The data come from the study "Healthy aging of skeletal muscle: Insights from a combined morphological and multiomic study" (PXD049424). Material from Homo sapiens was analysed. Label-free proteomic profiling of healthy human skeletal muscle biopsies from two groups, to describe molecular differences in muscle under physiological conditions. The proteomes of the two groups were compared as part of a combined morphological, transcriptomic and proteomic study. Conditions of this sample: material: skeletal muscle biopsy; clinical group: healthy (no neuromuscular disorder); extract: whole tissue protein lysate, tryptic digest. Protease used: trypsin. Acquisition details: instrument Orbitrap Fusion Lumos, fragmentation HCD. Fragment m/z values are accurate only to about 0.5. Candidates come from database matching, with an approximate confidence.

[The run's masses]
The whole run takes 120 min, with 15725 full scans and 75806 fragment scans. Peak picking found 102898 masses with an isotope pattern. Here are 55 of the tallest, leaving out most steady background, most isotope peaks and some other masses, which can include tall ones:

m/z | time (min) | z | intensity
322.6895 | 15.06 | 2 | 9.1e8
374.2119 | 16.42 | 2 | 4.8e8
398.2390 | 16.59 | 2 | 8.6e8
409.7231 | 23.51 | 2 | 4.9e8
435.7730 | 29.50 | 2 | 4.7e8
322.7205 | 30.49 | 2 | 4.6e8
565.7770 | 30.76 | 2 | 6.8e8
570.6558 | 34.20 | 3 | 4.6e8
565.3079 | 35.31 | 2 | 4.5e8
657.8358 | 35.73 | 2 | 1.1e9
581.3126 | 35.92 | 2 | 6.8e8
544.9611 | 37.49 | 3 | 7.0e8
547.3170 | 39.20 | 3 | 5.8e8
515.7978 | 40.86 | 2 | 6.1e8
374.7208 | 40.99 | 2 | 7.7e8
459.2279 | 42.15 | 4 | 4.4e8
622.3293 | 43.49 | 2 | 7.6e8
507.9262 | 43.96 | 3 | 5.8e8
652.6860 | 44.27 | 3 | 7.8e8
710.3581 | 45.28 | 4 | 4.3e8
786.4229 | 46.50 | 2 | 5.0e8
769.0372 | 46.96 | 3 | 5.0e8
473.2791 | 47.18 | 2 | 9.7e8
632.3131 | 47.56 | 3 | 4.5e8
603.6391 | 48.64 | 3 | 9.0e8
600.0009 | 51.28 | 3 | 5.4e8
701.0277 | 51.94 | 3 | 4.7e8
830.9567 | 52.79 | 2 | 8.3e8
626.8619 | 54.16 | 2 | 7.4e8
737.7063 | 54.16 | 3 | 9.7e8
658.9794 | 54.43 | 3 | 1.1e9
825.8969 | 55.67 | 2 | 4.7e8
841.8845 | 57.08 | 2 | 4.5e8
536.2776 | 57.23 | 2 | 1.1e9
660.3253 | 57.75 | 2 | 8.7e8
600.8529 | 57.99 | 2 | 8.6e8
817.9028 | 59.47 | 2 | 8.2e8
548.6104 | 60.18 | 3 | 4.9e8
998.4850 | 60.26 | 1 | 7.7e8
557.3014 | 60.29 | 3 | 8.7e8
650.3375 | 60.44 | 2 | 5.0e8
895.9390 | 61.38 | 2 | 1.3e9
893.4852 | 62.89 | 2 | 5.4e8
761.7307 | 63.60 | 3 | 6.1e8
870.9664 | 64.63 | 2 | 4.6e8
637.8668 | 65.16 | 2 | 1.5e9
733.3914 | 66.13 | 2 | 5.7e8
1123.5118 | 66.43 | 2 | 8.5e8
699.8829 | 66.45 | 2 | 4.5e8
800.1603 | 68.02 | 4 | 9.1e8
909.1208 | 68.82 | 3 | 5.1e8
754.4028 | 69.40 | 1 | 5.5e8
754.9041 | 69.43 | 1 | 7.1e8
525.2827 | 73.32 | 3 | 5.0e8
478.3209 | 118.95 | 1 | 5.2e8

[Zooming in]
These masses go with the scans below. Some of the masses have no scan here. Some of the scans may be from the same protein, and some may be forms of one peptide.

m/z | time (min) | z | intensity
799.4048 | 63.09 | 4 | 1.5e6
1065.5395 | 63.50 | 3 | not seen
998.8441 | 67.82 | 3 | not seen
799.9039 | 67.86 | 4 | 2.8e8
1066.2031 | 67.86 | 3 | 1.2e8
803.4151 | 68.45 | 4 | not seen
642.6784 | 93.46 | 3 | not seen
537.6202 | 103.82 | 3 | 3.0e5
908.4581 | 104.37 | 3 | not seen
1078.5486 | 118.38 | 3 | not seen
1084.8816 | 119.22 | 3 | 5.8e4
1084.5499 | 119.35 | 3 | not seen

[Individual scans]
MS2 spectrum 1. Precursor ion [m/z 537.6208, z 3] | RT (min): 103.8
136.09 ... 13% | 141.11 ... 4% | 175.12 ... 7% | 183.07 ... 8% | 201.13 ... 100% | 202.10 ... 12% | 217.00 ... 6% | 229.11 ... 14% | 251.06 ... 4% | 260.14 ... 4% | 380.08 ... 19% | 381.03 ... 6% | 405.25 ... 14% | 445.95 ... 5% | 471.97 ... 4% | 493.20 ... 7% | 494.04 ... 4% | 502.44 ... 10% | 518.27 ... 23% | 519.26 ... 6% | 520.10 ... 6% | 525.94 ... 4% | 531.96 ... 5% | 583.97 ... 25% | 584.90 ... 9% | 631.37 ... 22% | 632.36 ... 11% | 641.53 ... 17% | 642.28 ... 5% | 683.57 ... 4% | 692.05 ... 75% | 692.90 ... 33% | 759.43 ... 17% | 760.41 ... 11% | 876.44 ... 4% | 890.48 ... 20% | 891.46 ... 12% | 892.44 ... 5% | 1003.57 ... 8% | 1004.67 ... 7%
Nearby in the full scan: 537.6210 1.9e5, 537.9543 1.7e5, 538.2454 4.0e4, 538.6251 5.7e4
Assigned peaks: 175.12 y1+ +R | 405.25 y3+ +TE | 518.27 y4+ +L | 631.37 y5+ +I | 759.43 y6+ +K | 380.08 y6++ | 890.48 y7+ +M | 445.95 y7++ | 1003.57 y8+ +L | 502.44 y8++ | 583.97 y9++ +Y | 641.53 y10++ +D | 692.05 y11++ +T | 229.11 b2+ +DL | 201.13 a2+ | 136.09 Imm-Y | 519.26 y4+ iso1 | 632.36 y5+ iso1 | 891.46 y7+ iso1
Possible peptides:
1) DLTDYLMKILTER 0.99
Source protein: Actin, alpha skeletal muscle (ACTA1, P68133) (or a close relative)

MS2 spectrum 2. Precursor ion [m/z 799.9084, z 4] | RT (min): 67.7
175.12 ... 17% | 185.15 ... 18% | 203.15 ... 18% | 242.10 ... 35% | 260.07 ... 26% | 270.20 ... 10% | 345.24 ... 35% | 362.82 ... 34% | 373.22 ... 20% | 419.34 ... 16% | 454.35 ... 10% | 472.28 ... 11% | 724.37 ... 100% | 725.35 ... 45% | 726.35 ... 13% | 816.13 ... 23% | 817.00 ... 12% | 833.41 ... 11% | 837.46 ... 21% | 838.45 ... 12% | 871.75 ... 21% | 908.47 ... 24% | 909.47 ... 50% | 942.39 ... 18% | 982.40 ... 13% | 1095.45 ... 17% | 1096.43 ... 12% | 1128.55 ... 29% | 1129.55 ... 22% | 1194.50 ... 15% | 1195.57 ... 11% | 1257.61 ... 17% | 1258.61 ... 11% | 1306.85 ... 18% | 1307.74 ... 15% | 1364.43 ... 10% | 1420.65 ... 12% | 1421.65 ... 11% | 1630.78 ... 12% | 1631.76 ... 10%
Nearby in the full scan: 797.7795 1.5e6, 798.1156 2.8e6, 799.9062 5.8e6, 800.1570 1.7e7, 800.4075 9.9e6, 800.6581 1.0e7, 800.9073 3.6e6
Assigned peaks: 175.12 y1+ +R | 724.37 y6+ | 362.82 y6++ | 837.46 y7+ +L | 908.47 y8+ +A | 1128.55 y10+ +GY | 1257.61 y11+ +E | 1420.65 y12+ +Y | 1630.78 y14+ +PI | 816.13 y14++ | 833.41 y23+++ | 1306.85 y24++ +D | 871.75 y24+++ | 909.47 y25+++ +L | 203.15 b2+ +TT | 260.07 b3+ +G | 373.22 b4+ +I | 472.28 b5+ +V | 185.15 b2-H2O+ | 242.10 b3-H2O+ | 345.24 a4+ | 419.34 y3+ or y7++ | 942.39 y26+++ or b10-NH3+ | 725.35 y6+ iso1 | 838.45 y7+ iso1 | 1129.55 y10+ iso1 | 1258.61 y11+ iso1 | 1421.65 y12+ iso1 | 1631.76 y14+ iso1
Possible peptides:
1) TTGIVLDSGDGVTHNVPIYEGYALPHAIMR 0.99
Source protein: Actin, alpha skeletal muscle (ACTA1, P68133) (or a close relative)

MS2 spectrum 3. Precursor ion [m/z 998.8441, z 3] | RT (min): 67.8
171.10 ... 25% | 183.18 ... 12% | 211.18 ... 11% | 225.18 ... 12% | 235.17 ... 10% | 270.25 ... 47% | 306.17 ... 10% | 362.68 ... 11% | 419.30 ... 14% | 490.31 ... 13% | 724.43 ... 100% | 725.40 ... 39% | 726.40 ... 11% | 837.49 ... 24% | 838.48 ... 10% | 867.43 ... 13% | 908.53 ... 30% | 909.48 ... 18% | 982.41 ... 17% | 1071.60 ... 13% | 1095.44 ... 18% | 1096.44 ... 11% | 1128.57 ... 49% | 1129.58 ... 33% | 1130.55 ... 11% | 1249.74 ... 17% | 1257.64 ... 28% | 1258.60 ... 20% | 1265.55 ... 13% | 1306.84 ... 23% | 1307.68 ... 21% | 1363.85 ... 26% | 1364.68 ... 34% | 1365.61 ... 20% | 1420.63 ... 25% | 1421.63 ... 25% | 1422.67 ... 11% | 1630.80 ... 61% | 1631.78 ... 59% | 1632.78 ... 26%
Against scan 2, this peptide measures about 202.09 Da lighter. Recurring here: that scan's y6++, y7+, y8+, y10+, y11+, y12+, y14+ and y24++. Shifted by that mass: that scan's b4+ to 171.10 (b2+ here), b5+ to 270.25 (b3+ here).
Assigned peaks: 306.17 y2+ +MR | 419.30 y3+ +I | 490.31 y4+ +A | 724.43 y6+ +PH | 362.68 y6++ | 837.49 y7+ +L | 908.53 y8+ +A | 1071.60 y9+ +Y | 1128.57 y10+ +G | 1257.64 y11+ +E | 1420.63 y12+ +Y | 1630.80 y14+ +PI | 1306.84 y24++ | 171.10 b2+ +GI | 270.25 b3+ +V | 1265.55 b13+ | 1364.68 b14+ +V | 725.40 y6+ iso1 | 838.48 y7+ iso1 | 909.48 y8+ iso1 | 1129.58 y10+ iso1 | 1258.60 y11+ iso1 | 1365.61 b14+ iso1 | 1421.63 y12+ iso1 | 1631.78 y14+ iso1
Possible peptides:
1) GIVLDSGDGVTHNVPIYEGYALPHAIMR 0.99
Source protein: Actin, alpha skeletal muscle (ACTA1, P68133) (or a close relative)

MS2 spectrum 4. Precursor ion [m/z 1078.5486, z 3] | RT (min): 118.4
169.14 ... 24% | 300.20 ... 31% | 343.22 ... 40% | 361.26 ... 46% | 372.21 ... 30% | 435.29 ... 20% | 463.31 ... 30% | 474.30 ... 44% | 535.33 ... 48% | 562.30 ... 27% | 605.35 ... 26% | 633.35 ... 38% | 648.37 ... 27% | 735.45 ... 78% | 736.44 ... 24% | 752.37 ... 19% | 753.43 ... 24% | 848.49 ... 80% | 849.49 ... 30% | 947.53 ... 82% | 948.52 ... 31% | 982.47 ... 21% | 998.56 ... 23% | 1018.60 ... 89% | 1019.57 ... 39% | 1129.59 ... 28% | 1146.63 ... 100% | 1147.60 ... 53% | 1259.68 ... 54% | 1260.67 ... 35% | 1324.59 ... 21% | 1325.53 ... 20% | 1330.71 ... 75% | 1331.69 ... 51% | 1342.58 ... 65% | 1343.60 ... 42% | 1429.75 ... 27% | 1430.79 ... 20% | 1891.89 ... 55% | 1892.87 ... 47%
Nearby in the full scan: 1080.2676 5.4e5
Assigned peaks: 372.21 y4+ | 535.33 y5+ +Y | 648.37 y6+ +L | 735.45 y7+ +S | 848.49 y8+ +L | 947.53 y9+ +V | 1018.60 y10+ +A | 1146.63 y11+ +Q | 1259.68 y12+ +I | 1330.71 y13+ +A | 1429.75 y14+ +V | 1891.89 y18+ | 361.26 b3+ +MTQ | 474.30 b4+ +I | 605.35 b5+ +M | 752.37 b6+ +F | 982.47 b8+ +ET | 1129.59 b9+ +F | 1342.58 b11+ +NV | 343.22 b3-H2O+ | 1324.59 b11-H2O+ | 736.44 y7+ iso1 | 849.49 y8+ iso1 | 948.52 y9+ iso1 | 1019.57 y10+ iso1 | 1147.60 y11+ iso1 | 1260.67 y12+ iso1 | 1325.53 b11-H2O+ iso1 | 1331.69 y13+ iso1 | 1343.60 b11+ iso1 | 1430.79 y14+ iso1 | 1892.87 y18+ iso1
Possible peptides:
1) MTQIMFETFNVPAMYVAIQAVLSLYAS[-18.0106]GR 0.85
Source protein: Actin, alpha skeletal muscle (ACTA1, P68133) (or a close relative)

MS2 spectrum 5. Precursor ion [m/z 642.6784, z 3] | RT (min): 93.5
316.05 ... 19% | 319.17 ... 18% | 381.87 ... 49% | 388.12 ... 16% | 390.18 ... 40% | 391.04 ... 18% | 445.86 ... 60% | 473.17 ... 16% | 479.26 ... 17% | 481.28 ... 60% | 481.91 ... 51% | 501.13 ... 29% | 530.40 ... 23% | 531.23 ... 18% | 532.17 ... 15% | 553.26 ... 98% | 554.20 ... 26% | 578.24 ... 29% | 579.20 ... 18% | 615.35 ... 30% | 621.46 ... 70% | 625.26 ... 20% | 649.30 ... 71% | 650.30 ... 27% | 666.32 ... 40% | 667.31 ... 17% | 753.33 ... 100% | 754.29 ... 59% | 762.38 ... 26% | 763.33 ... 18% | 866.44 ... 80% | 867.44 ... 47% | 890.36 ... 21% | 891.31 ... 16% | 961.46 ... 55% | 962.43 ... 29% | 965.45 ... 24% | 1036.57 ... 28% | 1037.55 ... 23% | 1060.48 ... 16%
Assigned peaks: 319.17 y3+ +SGR | 390.18 y4+ +A | 553.26 y5+ +Y | 666.32 y6+ +L | 753.33 y7+ +S | 866.44 y8+ +L | 965.45 y9+ +V | 1036.57 y10+ +A | 316.05 b3+ +PAM[+15.9949] | 479.26 b4+ +Y | 578.24 b5+ +V | 649.30 b6+ +A | 762.38 b7+ +I | 381.87 b7++ | 890.36 b8+ +Q | 445.86 b8++ | 961.46 b9+ +A | 481.28 b9++ | 1060.48 b10+ +V | 554.20 y5+ iso1 | 650.30 b6+ iso1 | 667.31 y6+ iso1 | 754.29 y7+ iso1 | 867.44 y8+ iso1 | 962.43 b9+ iso1 | 1037.55 y10+ iso1
Possible peptides:
1) PAM[+15.9949]YVAIQAVLSLYASGR 0.60
2) P[+15.9949]AMYVAIQAVLSLYASGR 0.40
Too few site-determining ions to place the modification firmly.
Source protein: Actin, alpha skeletal muscle (ACTA1, P68133) (or a close relative)

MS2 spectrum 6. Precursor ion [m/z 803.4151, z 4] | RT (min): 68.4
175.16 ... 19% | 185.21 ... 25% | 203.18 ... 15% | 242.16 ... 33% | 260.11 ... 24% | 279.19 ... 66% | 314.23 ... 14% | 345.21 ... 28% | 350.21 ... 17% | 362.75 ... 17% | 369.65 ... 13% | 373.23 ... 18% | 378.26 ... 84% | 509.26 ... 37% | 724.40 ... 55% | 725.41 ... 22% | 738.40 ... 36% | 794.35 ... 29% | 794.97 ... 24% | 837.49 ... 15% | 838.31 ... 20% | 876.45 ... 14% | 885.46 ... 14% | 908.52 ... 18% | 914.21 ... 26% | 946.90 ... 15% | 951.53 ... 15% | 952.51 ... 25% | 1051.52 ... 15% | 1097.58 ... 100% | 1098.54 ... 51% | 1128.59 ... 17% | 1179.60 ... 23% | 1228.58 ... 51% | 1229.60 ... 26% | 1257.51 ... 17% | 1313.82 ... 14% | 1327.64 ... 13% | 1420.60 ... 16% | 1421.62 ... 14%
Assigned peaks: no assignments
Possible peptides: no reliable match

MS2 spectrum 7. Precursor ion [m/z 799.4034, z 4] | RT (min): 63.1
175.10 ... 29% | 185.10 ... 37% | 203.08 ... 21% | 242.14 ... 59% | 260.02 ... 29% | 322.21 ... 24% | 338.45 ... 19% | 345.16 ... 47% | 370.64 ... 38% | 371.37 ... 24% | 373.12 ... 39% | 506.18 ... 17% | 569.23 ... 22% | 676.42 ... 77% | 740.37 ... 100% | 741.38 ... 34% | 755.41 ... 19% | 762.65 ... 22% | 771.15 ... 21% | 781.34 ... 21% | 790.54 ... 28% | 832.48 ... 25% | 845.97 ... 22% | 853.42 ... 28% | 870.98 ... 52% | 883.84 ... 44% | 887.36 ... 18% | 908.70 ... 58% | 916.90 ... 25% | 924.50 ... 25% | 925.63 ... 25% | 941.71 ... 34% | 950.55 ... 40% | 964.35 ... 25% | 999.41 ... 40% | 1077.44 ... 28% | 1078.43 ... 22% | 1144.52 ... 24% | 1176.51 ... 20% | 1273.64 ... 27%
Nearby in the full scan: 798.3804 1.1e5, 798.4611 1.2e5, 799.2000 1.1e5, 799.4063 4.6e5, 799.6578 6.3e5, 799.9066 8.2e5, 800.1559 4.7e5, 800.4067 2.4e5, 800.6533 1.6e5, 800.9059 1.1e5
Assigned peaks: 175.10 y1+ +R | 322.21 y2+ +M[+15.9949] | 506.18 y4+ +AI | 740.37 y6+ +PH | 370.64 y6++ | 853.42 y7+ +L | 924.50 y8+ +A | 1144.52 y10+ +GY | 1273.64 y11+ +E | 999.41 y17++ | 1176.51 y21++ | 832.48 y23+++ +SG | 908.70 y25+++ +LD | 941.71 y26+++ +V | 203.08 b2+ +TT | 260.02 b3+ +G | 373.12 b4+ +I | 185.10 b2-H2O+ | 242.14 b3-H2O+ | 345.16 a4+ | 870.98 y24+++ or b18-H2O++ | 741.38 y6+ iso1
Possible peptides:
1) TTGIVLDSGD[-18.0106]GVTHNVPIYEGYALPHAIM[+15.9949]R 0.30
2) TTGIVLD[-18.0106]SGDGVTHNVPIYEGYALPHAIM[+15.9949]R 0.25
3) TTGIVLDSGDGVT[-18.0106]HNVPIYEGYALPHAIM[+15.9949]R 0.15
4) TTGIVLDS[-18.0106]GDGVTHNVPIYEGYALPHAIM[+15.9949]R 0.10
Too few site-determining ions to place the modification firmly.
Source protein: Actin, alpha skeletal muscle (ACTA1, P68133) (or a close relative), if the peptide is right

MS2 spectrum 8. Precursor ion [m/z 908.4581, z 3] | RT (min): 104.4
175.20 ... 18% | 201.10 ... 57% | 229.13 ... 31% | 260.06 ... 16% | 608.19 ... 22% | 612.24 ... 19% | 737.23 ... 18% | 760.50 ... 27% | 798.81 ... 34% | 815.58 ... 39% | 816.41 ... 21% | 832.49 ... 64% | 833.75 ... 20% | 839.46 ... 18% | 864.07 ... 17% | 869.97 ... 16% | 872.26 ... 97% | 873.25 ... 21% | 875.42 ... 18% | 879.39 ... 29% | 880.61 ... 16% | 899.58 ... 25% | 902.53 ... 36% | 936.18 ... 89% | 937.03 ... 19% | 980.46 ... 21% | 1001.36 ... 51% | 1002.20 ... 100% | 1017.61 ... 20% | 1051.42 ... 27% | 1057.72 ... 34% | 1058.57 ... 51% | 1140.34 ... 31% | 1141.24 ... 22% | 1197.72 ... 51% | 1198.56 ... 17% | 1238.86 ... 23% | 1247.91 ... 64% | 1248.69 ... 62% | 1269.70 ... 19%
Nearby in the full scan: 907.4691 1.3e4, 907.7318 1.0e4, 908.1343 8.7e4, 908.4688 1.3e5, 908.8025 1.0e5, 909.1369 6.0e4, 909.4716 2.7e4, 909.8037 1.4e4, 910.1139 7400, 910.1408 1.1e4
Assigned peaks: no assignments
Possible peptides: not identified

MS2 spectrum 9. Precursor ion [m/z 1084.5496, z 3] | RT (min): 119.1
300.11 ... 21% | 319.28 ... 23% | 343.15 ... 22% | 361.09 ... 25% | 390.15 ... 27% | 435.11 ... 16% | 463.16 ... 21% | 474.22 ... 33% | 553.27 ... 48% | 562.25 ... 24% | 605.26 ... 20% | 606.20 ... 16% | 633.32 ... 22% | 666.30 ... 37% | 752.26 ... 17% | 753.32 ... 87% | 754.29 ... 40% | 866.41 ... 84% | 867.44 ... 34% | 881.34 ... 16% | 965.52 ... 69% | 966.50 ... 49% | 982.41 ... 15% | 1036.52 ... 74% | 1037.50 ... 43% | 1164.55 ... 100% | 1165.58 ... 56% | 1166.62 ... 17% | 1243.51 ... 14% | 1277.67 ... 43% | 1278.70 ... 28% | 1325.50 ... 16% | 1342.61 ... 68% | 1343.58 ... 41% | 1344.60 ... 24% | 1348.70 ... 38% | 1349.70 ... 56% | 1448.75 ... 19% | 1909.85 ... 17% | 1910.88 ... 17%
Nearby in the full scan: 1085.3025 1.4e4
Relative to scan 4, this peptide measures about 18.00 Da heavier. The peaks in common include that scan's b3+, b4+, b5+, b6+, b8+ and b11+. Shifted by that mass: scan 4's y4+ to 390.15, y5+ to 553.27, y6+ to 666.30, y7+ to 753.32, y8+ to 866.41.
Assigned peaks: 319.28 y3+ +SGR | 390.15 y4+ +A | 553.27 y5+ +Y | 666.30 y6+ +L | 753.32 y7+ +S | 866.41 y8+ +L | 965.52 y9+ +V | 1036.52 y10+ +A | 1164.55 y11+ +Q | 1277.67 y12+ +I | 1348.70 y13+ +A | 1909.85 y18+ | 361.09 b3+ +MTQ | 474.22 b4+ +I | 605.26 b5+ +M | 752.26 b6+ +F | 881.34 b7+ +E | 982.41 b8+ +T | 1243.51 b10+ +FN | 1342.61 b11+ +V | 343.15 b3-H2O+ | 1325.50 b11-NH3+ | 754.29 y7+ iso1 | 867.44 y8+ iso1 | 966.50 y9+ iso1 | 1037.50 y10+ iso1 | 1165.58 y11+ iso1 | 1278.70 y12+ iso1 | 1343.58 b11+ iso1 | 1910.88 y18+ iso1
Possible peptides:
1) MTQIMFETFNVPAMYVAIQAVLSLYASGR 0.99
Source protein: Actin, alpha skeletal muscle (ACTA1, P68133) (or a close relative)

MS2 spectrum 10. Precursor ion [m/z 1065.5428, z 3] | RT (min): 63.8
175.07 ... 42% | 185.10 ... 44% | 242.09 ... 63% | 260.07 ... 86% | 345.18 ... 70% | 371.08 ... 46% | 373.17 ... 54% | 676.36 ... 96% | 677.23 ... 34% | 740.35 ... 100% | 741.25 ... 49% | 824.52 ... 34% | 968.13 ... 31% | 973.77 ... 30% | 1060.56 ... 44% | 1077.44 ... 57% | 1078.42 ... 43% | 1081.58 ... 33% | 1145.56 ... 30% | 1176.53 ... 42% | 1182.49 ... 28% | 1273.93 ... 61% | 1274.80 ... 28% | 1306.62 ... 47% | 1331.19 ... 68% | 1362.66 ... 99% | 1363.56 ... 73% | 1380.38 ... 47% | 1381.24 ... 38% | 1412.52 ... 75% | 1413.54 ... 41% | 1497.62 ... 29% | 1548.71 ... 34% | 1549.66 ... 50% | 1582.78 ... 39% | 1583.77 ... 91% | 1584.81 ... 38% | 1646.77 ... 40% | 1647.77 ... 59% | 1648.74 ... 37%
Assigned peaks: 175.07 y1+ +R | 740.35 y6+ | 1549.66 y13+ | 1646.77 y14+ +P | 1176.53 y21++ | 1362.66 y25++ | 260.07 b3+ +TTG | 373.17 b4+ +I | 1548.71 b16+ | 185.10 b2-H2O+ | 242.09 b3-H2O+ | 741.25 y6+ iso1
Possible peptides:
1) TTGIVLDSGD[-18.0106]GVTHNVPIYEGYALPHAIM[+15.9949]R 0.10
2) TTGIVLD[-18.0106]SGDGVTHNVPIYEGYALPHAIM[+15.9949]R 0.10
3) TTGIVLDSGDGVT[-18.0106]HNVPIYEGYALPHAIM[+15.9949]R 0.05
Too few site-determining ions to place the modification firmly.
Source protein: Actin, alpha skeletal muscle (ACTA1, P68133) (or a close relative), if the peptide is right

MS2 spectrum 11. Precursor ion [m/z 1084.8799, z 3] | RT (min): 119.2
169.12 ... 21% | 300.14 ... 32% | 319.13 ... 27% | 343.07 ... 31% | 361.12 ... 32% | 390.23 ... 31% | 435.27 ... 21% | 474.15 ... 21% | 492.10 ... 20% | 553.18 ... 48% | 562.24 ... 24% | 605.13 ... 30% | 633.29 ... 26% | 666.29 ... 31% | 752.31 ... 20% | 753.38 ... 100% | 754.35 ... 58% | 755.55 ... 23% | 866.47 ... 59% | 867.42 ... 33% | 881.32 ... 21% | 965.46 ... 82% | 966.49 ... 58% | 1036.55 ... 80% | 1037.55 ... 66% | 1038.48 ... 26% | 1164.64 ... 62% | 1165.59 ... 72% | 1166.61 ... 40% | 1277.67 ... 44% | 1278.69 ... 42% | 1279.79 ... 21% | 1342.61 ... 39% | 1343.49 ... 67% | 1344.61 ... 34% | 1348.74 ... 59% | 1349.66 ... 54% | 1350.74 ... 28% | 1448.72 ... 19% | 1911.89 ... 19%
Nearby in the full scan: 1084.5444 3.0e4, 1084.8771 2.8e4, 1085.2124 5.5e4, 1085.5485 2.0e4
Assigned peaks: 319.13 y3+ +SGR | 390.23 y4+ +A | 553.18 y5+ +Y | 666.29 y6+ +L | 753.38 y7+ +S | 866.47 y8+ +L | 965.46 y9+ +V | 1036.55 y10+ +A | 1164.64 y11+ +Q | 1277.67 y12+ +I | 1348.74 y13+ +A | 361.12 b3+ +MTQ | 474.15 b4+ +I | 605.13 b5+ +M | 752.31 b6+ +F | 881.32 b7+ +E | 1342.61 b11+ | 343.07 b3-H2O+ | 754.35 y7+ iso1 | 867.42 y8+ iso1 | 966.49 y9+ iso1 | 1037.55 y10+ iso1 | 1278.69 y12+ iso1 | 1349.66 y13+ iso1
Possible peptides:
1) MTQIMFETFNVPAMYVAIQAVLSLYASGR at M+1 0.50
2) MTQIMFETFNVPAMYVAIQ[+0.9840]AVLSLYASGR 0.25
Source protein: Actin, alpha skeletal muscle (ACTA1, P68133) (or a close relative), if the peptide is right

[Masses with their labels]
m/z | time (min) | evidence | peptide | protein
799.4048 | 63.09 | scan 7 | TTGIVLDSGD[-18.0106]GVTHNVPIYEGYALPHAIM[+15.9949]R (only a guess) | ACTA1 (or a close relative), if the peptide is right
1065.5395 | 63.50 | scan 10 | TTGIVLDSGD[-18.0106]GVTHNVPIYEGYALPHAIM[+15.9949]R (only a guess) | ACTA1 (or a close relative), if the peptide is right
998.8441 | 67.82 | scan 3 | GIVLDSGDGVTHNVPIYEGYALPHAIMR | ACTA1 (or a close relative)
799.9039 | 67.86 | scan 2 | TTGIVLDSGDGVTHNVPIYEGYALPHAIMR | ACTA1 (or a close relative)
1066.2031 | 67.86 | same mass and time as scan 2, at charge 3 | TTGIVLDSGDGVTHNVPIYEGYALPHAIMR | ACTA1 (or a close relative)
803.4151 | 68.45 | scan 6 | unassigned | -
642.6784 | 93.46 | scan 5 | PAM[+15.9949]YVAIQAVLSLYASGR (site uncertain) | ACTA1 (or a close relative)
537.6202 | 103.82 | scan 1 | DLTDYLMKILTER | ACTA1 (or a close relative)
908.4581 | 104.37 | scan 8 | unassigned | -
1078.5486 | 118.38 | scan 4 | MTQIMFETFNVPAMYVAIQAVLSLYAS[-18.0106]GR | ACTA1 (or a close relative)
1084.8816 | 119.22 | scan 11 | MTQIMFETFNVPAMYVAIQAVLSLYASGR at M+1 (uncertain) | ACTA1 (or a close relative), if the peptide is right
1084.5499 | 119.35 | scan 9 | MTQIMFETFNVPAMYVAIQAVLSLYASGR | ACTA1 (or a close relative)

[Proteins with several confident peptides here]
- Scans 1, 2, 3, 4, 5 and 9: 5 peptides of Actin, alpha skeletal muscle (ACTA1, P68133). These scans cover residues 121-179 and 186-198 of its 377 residues. Each could also come from a close relative. Scans 7, 10 and 11 may belong here too.